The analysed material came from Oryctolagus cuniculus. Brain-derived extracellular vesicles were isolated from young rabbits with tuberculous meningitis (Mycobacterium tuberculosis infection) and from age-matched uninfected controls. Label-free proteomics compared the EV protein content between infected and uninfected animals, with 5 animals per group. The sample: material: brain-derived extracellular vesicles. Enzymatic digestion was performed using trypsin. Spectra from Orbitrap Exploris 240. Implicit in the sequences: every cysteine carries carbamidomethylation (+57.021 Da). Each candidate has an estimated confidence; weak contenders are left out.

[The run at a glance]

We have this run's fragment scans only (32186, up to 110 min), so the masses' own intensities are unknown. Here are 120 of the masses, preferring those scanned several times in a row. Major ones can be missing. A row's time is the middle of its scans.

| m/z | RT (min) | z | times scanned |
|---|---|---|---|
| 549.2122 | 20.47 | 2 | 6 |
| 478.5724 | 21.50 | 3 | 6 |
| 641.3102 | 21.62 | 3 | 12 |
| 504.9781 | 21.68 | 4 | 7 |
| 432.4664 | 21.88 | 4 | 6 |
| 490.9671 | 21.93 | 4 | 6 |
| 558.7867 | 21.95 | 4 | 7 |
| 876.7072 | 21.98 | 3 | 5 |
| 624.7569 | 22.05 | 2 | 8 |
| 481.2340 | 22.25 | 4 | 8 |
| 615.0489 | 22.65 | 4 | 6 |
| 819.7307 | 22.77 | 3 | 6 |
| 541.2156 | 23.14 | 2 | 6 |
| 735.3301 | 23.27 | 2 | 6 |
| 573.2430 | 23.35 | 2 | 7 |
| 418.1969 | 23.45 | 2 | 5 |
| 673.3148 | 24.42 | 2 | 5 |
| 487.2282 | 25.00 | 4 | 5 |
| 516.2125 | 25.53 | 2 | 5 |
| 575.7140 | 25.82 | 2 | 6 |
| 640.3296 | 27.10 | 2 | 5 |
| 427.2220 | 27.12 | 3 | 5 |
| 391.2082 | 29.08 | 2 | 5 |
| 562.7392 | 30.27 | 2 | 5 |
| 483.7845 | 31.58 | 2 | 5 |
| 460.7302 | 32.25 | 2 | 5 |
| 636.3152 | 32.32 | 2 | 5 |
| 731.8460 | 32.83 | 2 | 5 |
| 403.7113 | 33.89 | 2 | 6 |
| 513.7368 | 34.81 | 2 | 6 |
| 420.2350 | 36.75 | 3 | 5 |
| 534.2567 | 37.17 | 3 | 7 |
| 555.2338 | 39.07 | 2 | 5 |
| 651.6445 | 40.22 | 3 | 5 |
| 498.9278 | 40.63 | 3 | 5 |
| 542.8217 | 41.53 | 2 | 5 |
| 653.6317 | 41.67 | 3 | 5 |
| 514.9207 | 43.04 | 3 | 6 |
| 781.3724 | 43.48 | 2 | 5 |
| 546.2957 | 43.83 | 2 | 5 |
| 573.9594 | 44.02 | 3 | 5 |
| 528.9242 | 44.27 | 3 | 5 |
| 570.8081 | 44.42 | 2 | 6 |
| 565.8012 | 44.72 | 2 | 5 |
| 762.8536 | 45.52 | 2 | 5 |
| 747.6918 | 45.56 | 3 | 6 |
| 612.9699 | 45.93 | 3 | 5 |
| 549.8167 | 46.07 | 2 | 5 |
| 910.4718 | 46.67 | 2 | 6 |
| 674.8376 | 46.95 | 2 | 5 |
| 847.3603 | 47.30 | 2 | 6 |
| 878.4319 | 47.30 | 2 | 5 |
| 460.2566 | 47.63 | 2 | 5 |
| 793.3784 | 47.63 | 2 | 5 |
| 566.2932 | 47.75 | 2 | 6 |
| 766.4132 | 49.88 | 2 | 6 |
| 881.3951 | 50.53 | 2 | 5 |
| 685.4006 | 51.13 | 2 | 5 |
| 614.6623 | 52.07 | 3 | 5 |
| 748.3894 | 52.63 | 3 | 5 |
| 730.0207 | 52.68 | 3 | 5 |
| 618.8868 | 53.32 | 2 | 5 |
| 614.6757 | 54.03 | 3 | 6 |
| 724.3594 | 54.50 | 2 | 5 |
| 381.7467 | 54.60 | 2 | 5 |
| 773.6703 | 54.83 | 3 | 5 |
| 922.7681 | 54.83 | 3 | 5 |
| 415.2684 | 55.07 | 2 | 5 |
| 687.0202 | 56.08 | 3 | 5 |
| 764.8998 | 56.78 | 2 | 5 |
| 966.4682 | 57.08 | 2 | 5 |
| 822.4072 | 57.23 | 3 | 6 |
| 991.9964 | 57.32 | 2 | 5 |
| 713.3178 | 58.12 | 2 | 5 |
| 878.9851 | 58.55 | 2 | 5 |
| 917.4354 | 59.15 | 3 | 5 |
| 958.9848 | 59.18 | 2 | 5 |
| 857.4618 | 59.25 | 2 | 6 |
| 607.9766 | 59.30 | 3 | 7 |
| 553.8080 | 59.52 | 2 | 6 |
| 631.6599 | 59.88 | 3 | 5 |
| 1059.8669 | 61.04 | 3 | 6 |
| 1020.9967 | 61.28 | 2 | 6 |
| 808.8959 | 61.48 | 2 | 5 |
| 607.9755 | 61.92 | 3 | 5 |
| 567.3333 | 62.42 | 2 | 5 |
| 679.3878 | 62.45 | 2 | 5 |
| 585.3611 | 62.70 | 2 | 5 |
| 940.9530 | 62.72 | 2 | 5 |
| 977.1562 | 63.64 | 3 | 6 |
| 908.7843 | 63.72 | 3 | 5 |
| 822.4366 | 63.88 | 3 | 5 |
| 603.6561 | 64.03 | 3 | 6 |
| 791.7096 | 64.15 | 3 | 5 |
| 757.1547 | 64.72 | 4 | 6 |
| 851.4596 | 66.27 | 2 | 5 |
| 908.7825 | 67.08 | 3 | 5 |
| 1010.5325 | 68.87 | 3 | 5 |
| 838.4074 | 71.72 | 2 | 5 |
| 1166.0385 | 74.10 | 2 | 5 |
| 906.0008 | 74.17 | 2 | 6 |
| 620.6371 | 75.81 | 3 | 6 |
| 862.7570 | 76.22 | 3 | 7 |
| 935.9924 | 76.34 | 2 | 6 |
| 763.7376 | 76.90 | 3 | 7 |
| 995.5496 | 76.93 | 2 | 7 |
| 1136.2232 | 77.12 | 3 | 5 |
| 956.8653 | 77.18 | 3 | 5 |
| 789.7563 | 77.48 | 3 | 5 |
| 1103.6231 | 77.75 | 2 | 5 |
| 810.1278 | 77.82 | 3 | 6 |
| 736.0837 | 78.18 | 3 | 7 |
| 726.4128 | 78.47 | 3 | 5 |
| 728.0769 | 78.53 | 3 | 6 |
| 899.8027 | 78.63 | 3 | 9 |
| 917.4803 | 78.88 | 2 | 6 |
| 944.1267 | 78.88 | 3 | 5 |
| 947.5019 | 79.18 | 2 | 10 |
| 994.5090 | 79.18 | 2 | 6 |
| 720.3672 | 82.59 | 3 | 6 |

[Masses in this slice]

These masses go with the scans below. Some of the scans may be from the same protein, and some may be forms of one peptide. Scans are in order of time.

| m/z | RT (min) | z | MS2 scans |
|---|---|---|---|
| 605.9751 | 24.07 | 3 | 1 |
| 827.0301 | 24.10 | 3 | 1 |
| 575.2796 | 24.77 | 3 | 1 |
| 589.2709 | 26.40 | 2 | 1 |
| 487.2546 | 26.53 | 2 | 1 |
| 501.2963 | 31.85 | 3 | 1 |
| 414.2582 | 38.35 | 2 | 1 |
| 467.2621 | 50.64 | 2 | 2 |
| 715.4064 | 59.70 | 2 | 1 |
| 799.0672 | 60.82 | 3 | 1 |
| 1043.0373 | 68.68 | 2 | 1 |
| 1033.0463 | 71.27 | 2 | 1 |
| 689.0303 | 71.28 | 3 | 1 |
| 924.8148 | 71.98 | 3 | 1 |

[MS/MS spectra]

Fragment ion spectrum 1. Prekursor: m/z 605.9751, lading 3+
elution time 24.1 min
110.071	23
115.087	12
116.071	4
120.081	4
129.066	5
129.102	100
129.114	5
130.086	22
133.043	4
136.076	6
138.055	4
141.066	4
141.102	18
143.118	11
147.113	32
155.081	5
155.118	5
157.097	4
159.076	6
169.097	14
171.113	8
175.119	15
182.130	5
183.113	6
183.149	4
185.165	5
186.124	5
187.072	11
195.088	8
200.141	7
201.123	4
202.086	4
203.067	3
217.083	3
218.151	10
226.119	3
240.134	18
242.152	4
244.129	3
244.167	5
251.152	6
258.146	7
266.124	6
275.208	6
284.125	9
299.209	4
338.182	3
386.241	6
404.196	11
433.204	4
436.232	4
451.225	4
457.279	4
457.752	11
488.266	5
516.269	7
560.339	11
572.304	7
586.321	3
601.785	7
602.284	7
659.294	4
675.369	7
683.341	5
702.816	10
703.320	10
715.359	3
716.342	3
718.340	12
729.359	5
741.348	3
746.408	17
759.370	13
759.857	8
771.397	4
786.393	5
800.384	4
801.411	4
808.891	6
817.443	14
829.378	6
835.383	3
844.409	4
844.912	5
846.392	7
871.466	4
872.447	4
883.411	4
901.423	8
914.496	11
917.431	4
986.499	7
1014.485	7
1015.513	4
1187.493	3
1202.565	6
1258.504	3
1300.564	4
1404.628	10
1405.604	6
Matched peaks: 129.102 y1-H2O, 147.113 y1, 130.086 y1-NH3, 240.134 APA internal, 141.102 b3-H2O^2, 759.370 y14^2, 1404.628 y13, 218.151 y2, 703.320 y13^2 M+1, 702.816 y13^2, 200.141 b2, 602.284 b11^2, 601.785 y11^2, 986.499 y9, 386.241 y4, 183.113 b2-NH3, 808.891 y15^2, 1202.565 y11, 844.912 y16^2 M+1, 129.114 imm(R), 182.130 b2-H2O, 844.409 y16^2, 299.209 b3, 1300.564 y12-NH3, 800.384 y15-NH3^2, 871.466 y8, 201.123 y2-NH3, 457.279 y5, 436.232 y8^2, 659.294 y12^2
Possible identities:
- KAVLSDSEDEERAPAAK: 99%

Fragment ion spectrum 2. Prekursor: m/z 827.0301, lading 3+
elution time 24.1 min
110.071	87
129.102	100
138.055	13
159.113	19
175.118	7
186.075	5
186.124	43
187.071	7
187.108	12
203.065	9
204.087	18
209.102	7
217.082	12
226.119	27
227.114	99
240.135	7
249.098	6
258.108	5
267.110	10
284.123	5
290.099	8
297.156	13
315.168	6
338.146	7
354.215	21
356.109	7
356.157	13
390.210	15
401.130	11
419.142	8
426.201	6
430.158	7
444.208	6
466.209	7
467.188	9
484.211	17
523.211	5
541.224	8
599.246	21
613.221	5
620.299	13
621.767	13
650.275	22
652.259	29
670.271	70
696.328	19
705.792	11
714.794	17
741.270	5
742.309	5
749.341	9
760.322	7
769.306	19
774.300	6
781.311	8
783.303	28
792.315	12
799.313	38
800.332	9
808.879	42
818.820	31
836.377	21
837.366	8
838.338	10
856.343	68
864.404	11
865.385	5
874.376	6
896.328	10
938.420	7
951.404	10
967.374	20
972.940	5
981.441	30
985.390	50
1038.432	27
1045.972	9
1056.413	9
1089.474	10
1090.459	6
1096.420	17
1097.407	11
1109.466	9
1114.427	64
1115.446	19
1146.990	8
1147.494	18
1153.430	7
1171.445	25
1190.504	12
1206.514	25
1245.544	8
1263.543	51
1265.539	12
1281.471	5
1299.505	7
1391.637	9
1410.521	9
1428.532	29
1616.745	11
Matched peaks: 1263.543 y13, 808.879 y16^2, 981.441 y19^2, 226.119 GPA internal, 1038.432 y10, 1206.514 y12, 836.377 y8, 354.215 PQK internal, 159.113 a2, 696.328 y14^2, 1147.494 y22^2 M+1, 390.210 y4, 620.299 y6, 187.108 b2, 1190.504 y23^2, 864.404 y17-H2O^2, 1616.745 y16, 951.404 y9, 1089.474 y21^2, 749.341 y7, 1045.972 y20^2, 1109.466 y11, 1391.637 y14, 1146.990 y22^2, 290.099 SDS internal, 419.142 SDSE internal, 1245.544 y13-H2O, 175.118 y1, 284.123 b3-H2O, 258.108 EGA internal
Possible identities:
- VSDSESEEPQKGPASDSETEGASR: 99%

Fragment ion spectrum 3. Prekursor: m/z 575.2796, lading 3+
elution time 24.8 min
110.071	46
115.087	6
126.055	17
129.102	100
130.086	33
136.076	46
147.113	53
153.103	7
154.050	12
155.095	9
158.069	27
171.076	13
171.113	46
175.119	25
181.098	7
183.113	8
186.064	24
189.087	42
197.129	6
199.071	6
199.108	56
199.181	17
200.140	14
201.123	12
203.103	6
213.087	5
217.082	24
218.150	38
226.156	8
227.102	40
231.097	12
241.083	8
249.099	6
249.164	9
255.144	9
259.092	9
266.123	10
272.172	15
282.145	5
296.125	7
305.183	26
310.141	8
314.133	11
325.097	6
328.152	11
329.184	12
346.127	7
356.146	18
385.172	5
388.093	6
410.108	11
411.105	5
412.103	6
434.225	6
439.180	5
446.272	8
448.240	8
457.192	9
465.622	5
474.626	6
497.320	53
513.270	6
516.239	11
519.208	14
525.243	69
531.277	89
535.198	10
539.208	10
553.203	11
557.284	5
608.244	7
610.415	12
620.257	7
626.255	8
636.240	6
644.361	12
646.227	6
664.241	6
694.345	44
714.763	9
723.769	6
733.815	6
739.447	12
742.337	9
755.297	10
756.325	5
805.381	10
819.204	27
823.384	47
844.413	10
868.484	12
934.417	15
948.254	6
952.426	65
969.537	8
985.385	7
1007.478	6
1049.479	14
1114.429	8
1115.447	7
Matched peaks: 497.320 y4, 110.071 imm(H), 694.345 y12^2, 175.119 y1, 272.172 y2, 739.447 y6, 868.484 y7, 266.123 b2, 755.297 b7, 249.164 y4^2, 255.144 y2-NH3, 1114.429 b10, 969.537 y8, 626.255 b6, 608.244 b6-H2O, 985.385 b9, 249.099 b2-NH3
Possible identities:
- HQASDSETEELPKPR: 99%
Looks chimeric with: TPEEYPESAK, charge 2, m/z 575.77; its peaks: 147.113 y1, 199.108 b2, 218.150 y2, 305.183 y3, 328.152 b3, 434.225 y4, 457.192 b4, 531.277 y5, 620.257 b5, 823.384 y7, 952.426 y8, 1049.479 y9

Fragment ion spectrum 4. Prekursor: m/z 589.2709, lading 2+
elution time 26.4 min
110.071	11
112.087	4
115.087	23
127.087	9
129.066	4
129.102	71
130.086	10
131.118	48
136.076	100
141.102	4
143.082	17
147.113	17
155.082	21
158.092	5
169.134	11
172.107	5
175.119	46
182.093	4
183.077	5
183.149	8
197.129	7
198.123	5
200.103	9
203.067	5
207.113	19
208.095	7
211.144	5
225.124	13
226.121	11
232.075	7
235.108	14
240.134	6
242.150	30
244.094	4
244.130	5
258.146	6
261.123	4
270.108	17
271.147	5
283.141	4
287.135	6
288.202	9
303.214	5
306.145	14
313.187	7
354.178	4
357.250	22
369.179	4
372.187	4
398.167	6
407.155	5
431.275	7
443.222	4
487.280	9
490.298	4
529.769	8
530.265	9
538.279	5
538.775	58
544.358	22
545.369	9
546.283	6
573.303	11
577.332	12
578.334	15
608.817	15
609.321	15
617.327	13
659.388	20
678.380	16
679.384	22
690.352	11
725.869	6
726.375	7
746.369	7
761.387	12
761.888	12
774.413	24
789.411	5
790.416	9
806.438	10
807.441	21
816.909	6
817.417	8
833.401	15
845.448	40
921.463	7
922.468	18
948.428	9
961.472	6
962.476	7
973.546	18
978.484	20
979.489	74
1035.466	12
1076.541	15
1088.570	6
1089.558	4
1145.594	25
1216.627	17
Matched peaks: 175.119 y1, 115.087 a2, 143.082 b2, 833.401 y7, 617.327 y5, 1035.466 y9, 948.428 y8, 288.202 y2, 746.369 y6, 546.283 y4, 158.092 y1-NH3, 112.087 imm(R-NH3)
Possible identities:
- AASDSEAEELR: 90%
Looks chimeric with: VPGDQTSTTIR, charge 2, m/z 587.81; its peaks: 197.129 b2, 369.179 b4, 490.298 y4, 577.332 y5, 678.380 y6, 806.438 y7, 921.463 y8, 978.484 y9

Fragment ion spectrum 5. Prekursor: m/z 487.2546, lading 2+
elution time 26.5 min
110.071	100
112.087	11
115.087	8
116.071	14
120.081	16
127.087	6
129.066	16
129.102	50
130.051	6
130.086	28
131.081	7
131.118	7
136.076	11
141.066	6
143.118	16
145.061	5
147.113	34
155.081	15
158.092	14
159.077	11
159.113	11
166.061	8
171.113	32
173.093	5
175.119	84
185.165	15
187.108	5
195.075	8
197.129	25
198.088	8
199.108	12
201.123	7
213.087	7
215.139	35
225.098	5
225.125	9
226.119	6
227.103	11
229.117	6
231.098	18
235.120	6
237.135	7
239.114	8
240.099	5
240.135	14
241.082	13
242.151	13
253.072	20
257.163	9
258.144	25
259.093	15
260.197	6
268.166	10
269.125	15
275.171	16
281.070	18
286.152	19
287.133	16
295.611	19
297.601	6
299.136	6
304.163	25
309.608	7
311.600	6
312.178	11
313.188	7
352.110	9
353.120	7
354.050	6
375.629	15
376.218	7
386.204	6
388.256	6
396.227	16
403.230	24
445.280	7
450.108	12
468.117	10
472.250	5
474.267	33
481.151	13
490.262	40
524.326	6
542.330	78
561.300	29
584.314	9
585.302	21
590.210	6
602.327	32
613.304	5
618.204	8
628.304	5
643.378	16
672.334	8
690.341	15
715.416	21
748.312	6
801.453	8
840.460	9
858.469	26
Matched peaks: 175.119 y1, 474.267 y4, 602.327 y5, 304.163 y2, 403.230 y3, 585.302 y5-NH3, 715.416 y6, 286.152 y2-H2O, 231.098 a2, 287.133 y2-NH3, 259.093 b2, 158.092 y1-NH3, 241.082 b2-H2O, 112.087 imm(R-NH3), 584.314 y5-H2O, 313.188 IQA internal, 386.204 y3-NH3
Possible identities:
- EEIQAVER: 90%
Looks chimeric with: IGSATPGLQK, charge 2, m/z 486.28; its peaks: 147.113 y1, 171.113 b2, 258.144 b3, 275.171 y2, 388.256 y3, 445.280 y4, 542.330 y5, 643.378 y6, 801.453 y8, 858.469 y9

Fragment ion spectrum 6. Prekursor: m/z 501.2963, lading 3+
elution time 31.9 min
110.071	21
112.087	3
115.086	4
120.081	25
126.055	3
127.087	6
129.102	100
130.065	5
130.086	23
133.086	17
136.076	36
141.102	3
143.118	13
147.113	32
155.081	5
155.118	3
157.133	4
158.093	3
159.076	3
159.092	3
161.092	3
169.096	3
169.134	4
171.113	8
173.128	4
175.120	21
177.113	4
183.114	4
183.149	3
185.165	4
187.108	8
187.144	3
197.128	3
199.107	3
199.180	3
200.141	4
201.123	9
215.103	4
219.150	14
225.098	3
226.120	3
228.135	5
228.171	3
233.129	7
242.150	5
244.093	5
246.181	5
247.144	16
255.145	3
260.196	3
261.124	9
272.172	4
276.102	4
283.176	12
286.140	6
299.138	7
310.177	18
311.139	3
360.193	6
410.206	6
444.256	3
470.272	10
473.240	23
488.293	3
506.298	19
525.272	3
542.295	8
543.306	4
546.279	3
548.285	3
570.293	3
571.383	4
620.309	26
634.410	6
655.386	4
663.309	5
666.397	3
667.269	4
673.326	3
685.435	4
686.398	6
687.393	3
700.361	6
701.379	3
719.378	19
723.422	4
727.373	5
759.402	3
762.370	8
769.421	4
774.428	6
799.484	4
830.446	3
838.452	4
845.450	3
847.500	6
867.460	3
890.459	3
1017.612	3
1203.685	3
Matched peaks: 129.102 y1-H2O, 136.076 imm(Y), 147.113 y1, 130.086 y1-NH3, 506.298 y4, 542.295 b6, 360.193 PYV internal, 847.500 y7, 286.140 AVD internal, 242.150 AGL internal, 244.093 DAG internal, 246.181 y2, 183.114 b2-NH3, 655.386 b7, 769.421 b8, 200.141 b2, 687.393 y13^2, 199.107 b4-NH3^2, 1203.685 y11, 141.102 b3-H2O^2, 525.272 b6-NH3, 1017.612 y9, 228.171 y2-H2O
Possible identities:
- KAVDAGLNVKPYVK: 99%

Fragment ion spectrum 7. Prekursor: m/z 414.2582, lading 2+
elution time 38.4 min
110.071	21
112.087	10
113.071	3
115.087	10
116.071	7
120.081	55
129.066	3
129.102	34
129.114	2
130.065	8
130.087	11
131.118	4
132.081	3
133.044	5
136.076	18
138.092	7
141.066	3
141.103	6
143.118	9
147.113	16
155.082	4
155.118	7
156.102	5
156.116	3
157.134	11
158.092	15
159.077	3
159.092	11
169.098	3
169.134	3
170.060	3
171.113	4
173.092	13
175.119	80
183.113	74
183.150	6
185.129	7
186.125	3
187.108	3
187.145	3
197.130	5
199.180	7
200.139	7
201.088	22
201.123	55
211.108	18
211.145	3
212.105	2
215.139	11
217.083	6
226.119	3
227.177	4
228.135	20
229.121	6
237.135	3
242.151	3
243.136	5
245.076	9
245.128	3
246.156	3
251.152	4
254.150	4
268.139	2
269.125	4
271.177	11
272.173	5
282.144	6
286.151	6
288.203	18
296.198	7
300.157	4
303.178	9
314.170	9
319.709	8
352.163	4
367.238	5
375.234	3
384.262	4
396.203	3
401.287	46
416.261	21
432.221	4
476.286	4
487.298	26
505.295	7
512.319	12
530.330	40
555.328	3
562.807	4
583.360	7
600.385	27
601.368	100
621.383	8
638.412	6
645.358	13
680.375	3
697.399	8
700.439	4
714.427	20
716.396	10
Matched peaks: 175.119 y1, 600.385 y5, 487.298 y4, 416.261 y3, 228.135 b2, 714.427 y6, 211.108 b2-NH3, 158.092 y1-NH3, 112.087 imm(R-NH3), 303.178 y2, 697.399 y6-NH3, 200.139 a2, 583.360 y5-NH3, 286.151 y2-NH3, 129.114 imm(R)
Possible identities:
- LNLALQR: 99%

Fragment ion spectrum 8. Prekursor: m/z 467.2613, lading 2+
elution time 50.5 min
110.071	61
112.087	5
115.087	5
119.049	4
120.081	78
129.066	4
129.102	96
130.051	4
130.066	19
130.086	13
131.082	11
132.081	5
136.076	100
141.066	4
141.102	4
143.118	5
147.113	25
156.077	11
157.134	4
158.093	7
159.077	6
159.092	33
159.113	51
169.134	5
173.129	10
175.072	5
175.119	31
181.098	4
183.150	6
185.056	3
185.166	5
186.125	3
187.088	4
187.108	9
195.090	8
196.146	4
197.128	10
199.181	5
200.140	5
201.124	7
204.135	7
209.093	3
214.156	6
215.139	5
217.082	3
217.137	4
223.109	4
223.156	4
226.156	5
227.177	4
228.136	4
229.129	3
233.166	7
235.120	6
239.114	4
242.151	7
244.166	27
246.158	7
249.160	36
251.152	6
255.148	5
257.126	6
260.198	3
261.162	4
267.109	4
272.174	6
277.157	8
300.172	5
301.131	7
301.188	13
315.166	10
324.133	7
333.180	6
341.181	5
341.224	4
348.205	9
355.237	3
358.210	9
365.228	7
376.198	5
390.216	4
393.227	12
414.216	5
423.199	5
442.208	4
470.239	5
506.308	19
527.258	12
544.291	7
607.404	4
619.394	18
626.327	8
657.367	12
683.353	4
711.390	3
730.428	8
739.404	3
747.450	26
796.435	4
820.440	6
Matched peaks: 136.076 imm(Y), 129.102 y1-H2O, 249.160 a2, 159.092 imm(W), 244.166 y2, 147.113 y1, 130.086 y1-NH3, 657.367 y5, 527.258 y4-NH3, 358.210 y3, 277.157 b2, 544.291 y4, 820.440 y6, 414.216 LWN internal, 341.181 y3-NH3, 226.156 y2-H2O
Possible identities:
- LYLWNPK: 99%

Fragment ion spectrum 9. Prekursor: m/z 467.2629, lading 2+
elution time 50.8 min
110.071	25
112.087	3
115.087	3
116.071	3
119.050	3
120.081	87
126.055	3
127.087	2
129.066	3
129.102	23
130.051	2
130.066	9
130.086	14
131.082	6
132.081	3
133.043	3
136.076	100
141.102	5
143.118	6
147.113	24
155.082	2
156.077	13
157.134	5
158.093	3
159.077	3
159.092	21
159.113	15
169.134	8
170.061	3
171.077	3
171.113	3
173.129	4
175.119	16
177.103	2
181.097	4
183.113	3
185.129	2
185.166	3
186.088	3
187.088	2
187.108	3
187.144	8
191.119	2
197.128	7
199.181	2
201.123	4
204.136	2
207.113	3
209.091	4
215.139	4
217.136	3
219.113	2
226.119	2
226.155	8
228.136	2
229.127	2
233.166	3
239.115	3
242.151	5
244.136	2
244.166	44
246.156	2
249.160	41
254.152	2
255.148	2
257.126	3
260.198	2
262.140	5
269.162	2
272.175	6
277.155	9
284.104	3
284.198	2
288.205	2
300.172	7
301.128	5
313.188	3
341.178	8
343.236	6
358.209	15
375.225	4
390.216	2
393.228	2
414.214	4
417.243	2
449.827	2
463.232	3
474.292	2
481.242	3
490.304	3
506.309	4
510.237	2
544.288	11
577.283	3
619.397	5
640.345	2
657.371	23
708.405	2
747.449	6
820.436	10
The same precursor as scan 8 and at about the same time. The peaks in common include that scan's b2, y1, y2, y3, y4, y5 and y6.
Matched peaks: 136.076 imm(Y), 244.166 y2, 249.160 a2, 147.113 y1, 129.102 y1-H2O, 657.371 y5, 159.092 imm(W), 358.209 y3, 130.086 y1-NH3, 544.288 y4, 820.436 y6, 277.155 b2, 341.178 y3-NH3, 226.155 y2-H2O, 300.172 LW internal, 272.175 LW-CO internal, 301.128 WN internal, 414.214 LWN internal, 463.232 YLW internal, 640.345 y5-NH3
Possible identities:
- LYLWNPK: 99%

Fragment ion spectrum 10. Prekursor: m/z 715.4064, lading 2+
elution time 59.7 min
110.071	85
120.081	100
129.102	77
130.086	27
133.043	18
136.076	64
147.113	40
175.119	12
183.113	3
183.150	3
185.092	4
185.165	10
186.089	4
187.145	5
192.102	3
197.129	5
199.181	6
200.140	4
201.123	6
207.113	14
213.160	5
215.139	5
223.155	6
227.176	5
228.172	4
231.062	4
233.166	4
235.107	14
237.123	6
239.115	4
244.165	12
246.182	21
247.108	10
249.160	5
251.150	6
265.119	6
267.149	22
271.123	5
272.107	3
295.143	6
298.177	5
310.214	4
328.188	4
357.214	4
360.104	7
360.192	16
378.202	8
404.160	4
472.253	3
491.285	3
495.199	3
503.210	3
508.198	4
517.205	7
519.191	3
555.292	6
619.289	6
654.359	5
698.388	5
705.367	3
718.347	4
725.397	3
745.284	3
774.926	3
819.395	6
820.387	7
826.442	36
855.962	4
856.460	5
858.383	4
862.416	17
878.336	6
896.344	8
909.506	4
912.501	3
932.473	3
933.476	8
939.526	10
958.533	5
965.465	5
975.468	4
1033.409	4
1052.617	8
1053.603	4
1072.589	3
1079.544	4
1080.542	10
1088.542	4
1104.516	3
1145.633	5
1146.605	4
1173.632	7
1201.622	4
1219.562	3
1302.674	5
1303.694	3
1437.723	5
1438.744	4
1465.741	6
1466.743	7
Matched peaks: 136.076 imm(Y), 826.442 y7, 360.192 b3-H2O, 175.119 y1, 939.526 y8, 247.108 b2-H2O, 378.202 b3, 1052.617 y9, 237.123 a2, 265.119 b2, 491.285 b4
Possible identities:
- YTIIIPENLTPR: 90%

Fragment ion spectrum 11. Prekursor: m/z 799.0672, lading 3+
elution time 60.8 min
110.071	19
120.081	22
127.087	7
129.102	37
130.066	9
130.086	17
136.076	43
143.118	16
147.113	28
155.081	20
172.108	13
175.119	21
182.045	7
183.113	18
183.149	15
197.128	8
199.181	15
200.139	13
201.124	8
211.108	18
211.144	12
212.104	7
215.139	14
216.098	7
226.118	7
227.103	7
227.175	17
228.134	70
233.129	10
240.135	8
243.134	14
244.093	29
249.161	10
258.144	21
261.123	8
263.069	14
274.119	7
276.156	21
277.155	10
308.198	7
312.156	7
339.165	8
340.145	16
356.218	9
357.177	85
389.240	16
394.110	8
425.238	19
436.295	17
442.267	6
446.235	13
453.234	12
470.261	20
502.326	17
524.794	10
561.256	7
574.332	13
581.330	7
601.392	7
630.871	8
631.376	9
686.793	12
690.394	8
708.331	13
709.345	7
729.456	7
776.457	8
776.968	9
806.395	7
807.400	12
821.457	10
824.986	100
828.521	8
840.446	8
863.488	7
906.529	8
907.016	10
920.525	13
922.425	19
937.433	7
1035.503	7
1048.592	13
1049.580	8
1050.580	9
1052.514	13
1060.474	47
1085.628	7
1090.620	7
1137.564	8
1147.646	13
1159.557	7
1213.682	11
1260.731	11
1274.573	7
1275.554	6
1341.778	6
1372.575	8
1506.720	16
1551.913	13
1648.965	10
Matched peaks: 120.081 imm(F), 175.119 y1, 922.425 y8, 110.071 imm(H), 1506.720 y14, 708.331 y6, 446.235 y4, 172.108 a2, 807.400 y7, 561.256 y5, 1035.503 y9
Possible identities:
- QAPQTIHLPSGETLDVFDAAER: 90%
Looks chimeric with: LNEILYPPLKQEQVQVLIEK, charge 3, m/z 798.79; its peaks: 147.113 y1, 228.134 b2, 276.156 y2, 357.177 b3, 389.240 y3, 470.261 b4, 502.326 y4, 601.392 y5, 828.521 y7, 1213.682 y10, 1341.778 y11, 1551.913 y13, 1648.965 y14

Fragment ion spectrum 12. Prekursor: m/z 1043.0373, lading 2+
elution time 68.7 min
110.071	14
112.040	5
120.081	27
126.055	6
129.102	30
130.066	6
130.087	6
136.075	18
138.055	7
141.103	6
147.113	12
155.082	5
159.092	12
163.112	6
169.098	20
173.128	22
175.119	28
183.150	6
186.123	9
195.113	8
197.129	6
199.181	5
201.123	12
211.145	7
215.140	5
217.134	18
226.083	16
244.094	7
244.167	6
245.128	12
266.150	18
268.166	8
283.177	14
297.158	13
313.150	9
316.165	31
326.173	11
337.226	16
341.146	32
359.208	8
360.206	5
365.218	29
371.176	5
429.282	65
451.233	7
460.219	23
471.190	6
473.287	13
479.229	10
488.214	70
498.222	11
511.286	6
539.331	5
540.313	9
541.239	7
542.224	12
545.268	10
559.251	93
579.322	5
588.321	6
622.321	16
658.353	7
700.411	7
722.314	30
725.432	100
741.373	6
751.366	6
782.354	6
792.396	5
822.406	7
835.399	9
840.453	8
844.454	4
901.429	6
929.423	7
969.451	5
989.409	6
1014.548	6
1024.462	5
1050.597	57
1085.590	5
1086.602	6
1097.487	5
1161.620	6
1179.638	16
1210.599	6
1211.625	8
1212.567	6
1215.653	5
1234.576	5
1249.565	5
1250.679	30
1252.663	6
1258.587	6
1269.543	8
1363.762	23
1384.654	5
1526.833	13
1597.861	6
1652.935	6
Matched peaks: 725.432 y7, 559.251 b5, 488.214 b4, 429.282 y4, 1050.597 y10, 341.146 b3, 316.165 PFA internal, 722.314 b6, 1250.679 y12, 129.102 y1-H2O, 120.081 imm(F), 460.219 a4, 1363.762 y13, 169.098 PA internal, 217.134 PF-CO internal, 136.075 imm(Y), 1179.638 y11, 622.321 PLDPAQ internal, 226.083 b2-H2O, 283.177 PGK internal, 1526.833 y14, 297.158 PAQ internal, 147.113 y1, 245.128 PF internal, 542.224 b5-NH3, 326.173 PLD internal, 479.229 PFAY internal, 835.399 b7, 313.150 a3, 540.313 y5-NH3, 186.123 GK internal, 840.453 y8, 244.094 b2, 211.145 PL internal, 541.239 b5-H2O, 451.233 PAQPG internal, 130.087 y1-NH3, 471.190 b4-NH3, 183.150 PL-CO internal, 1597.861 y15, 141.103 PA-CO internal, 1161.620 y11-H2O, 155.082 PG internal, 579.322 PAQPGK internal
Possible identities:
- [Acetyl]-SNPFAYLAEPLDPAQPGKK: 99%

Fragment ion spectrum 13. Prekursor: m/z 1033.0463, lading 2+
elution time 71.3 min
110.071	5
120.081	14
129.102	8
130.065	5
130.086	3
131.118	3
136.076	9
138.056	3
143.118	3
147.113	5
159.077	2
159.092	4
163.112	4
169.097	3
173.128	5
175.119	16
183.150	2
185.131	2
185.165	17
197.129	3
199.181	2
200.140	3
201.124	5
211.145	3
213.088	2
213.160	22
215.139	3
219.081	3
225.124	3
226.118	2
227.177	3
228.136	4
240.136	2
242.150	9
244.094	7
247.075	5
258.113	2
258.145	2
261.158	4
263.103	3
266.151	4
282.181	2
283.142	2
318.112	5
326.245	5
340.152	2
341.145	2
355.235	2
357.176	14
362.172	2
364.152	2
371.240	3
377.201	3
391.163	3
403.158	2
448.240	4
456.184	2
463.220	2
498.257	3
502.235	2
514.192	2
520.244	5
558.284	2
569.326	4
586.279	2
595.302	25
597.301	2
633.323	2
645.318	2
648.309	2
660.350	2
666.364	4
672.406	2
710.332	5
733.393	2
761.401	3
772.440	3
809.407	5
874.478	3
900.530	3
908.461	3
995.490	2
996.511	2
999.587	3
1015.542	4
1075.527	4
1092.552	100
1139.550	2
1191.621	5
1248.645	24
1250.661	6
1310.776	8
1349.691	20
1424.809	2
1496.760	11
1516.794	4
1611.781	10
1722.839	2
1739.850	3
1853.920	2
Matched peaks: 1092.552 y10, 595.302 y5, 1248.645 y12, 213.160 b2, 1349.691 y13, 185.165 a2, 175.119 y1, 357.176 LQD internal, 120.081 imm(F), 1496.760 y14, 1611.781 y15, 242.150 LQ internal, 244.094 QD internal, 326.245 b3, 809.407 y7, 1191.621 y11, 710.332 y6, 448.240 y4, 1075.527 y10-NH3, 569.326 b5, 498.257 y9^2, 1739.850 y16, 391.163 QDF internal, 227.177 IL internal, 197.129 VP internal, 874.478 b8, 263.103 DF internal, 377.201 y3, 908.461 y8, 199.181 IL-CO internal, 995.490 y9, 1722.839 y16-NH3, 159.077 TG internal, 258.145 TGV internal, 240.136 TGV-H2O internal, 355.235 ILQ internal, 364.152 DFT internal, 362.172 VDF internal
Possible identities:
- VILQDFTGVPSVVDFAAMR: 99%

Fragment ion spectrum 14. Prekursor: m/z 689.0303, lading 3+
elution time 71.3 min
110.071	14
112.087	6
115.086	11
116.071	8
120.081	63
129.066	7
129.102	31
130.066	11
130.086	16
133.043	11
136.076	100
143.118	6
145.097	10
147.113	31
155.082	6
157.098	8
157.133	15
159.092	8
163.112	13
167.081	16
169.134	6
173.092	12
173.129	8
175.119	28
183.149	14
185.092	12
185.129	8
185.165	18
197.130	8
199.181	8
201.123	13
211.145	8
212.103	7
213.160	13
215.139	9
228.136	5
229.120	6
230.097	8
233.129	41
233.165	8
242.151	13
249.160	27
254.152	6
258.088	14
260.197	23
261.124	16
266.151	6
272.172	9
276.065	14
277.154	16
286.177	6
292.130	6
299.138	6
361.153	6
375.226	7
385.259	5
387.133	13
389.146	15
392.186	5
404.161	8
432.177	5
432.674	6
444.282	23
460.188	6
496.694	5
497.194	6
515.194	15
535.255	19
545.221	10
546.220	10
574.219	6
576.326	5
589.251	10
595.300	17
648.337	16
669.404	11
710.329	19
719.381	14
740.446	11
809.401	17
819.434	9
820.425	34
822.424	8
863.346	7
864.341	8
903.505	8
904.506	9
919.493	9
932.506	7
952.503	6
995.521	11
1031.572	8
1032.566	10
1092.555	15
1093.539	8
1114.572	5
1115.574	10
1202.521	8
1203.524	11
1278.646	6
Same neutral mass as scan 13, in a different charge state and at about the same time. Shared peaks include scan 13's b2, y1, y5, y6, y7 and y10.
Matched peaks: 120.081 imm(F), 175.119 y1, 710.329 y6, 185.165 a2, 595.300 y5, 809.401 y7, 1092.555 y10, 213.160 b2, 112.087 imm(R-NH3)
Possible identities:
- VILQDFTGVPSVVDFAAMR: 90%

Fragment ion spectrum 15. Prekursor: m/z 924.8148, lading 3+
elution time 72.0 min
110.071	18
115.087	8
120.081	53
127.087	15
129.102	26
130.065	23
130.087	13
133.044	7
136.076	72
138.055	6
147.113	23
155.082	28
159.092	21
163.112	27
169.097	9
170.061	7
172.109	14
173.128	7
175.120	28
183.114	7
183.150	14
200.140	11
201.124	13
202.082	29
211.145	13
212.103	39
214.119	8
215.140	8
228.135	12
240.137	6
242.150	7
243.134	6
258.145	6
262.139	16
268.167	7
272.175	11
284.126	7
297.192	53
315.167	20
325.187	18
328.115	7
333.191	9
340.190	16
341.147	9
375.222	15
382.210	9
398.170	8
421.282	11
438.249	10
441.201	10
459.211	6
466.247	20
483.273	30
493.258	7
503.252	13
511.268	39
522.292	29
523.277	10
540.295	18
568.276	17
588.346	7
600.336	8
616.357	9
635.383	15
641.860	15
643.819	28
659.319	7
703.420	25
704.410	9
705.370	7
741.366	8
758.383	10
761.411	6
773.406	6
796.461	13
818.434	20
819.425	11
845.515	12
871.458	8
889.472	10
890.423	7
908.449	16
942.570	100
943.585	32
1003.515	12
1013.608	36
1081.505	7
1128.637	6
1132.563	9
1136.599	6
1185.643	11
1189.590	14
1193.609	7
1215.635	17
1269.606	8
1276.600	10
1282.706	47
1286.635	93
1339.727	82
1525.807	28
Matched peaks: 1286.635 y13, 136.076 imm(Y), 202.082 b2, 643.819 y13^2, 175.120 y1, 703.420 y7, 315.167 b3, 818.434 y8, 340.190 PLE internal, 1189.590 y12, 503.252 PLEY internal, 1003.515 y10, 889.472 y9, 758.383 b8, 333.191 y3, 1132.563 y11, 1269.606 y13-NH3, 871.458 b9, 398.170 PGEN internal, 741.366 b8-NH3, 1193.609 b12-NH3, 659.319 b7, 284.126 PGE internal, 493.258 y10-H2O^2, 268.167 LPG internal, 258.145 SLG internal, 240.137 SLG-H2O internal
Possible identities:
- SNLVGMGVIPLEYLPGENADSLGLTGR: 99%

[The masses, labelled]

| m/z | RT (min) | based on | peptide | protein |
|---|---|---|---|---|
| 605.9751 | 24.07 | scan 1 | KAVLSDSEDEERAPAAK | IWS1 |
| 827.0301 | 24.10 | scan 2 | VSDSESEEPQKGPASDSETEGASR | IWS1 |
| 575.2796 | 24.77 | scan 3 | HQASDSETEELPKPR | IWS1 |
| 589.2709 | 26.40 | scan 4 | AASDSEAEELR | IWS1 |
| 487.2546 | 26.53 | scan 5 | EEIQAVER | ACO1 |
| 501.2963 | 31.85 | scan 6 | KAVDAGLNVKPYVK | ACO1 |
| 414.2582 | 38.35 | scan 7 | LNLALQR | GUCY1A1 |
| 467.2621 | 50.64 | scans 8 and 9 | LYLWNPK | ACO1 |
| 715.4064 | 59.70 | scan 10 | YTIIIPENLTPR | ACO1 |
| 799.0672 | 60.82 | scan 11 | QAPQTIHLPSGETLDVFDAAER | ACO1 |
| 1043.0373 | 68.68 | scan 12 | [Acetyl]-SNPFAYLAEPLDPAQPGKK | ACO1 |
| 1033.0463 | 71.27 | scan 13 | VILQDFTGVPSVVDFAAMR | ACO1 |
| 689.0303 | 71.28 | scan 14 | VILQDFTGVPSVVDFAAMR | ACO1 |
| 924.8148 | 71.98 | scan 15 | SNLVGMGVIPLEYLPGENADSLGLTGR | ACO1 |

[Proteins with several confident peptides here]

- Scans 1, 2, 3 and 4: 4 peptides of Protein IWS1 homolog (IWS1, G1SMN3). These scans cover residues 167-177, 244-258, 311-334 and 405-421 of its 827 residues.
- Scans 5, 6, 8, 9, 10, 11, 12, 13, 14 and 15: 8 peptides of Cytoplasmic aconitate hydratase (ACO1, Q01059). These scans cover residues 2-20, 83-101, 455-468, 594-601, 633-639, 737-758, 806-832 and 835-846 of its 889 residues.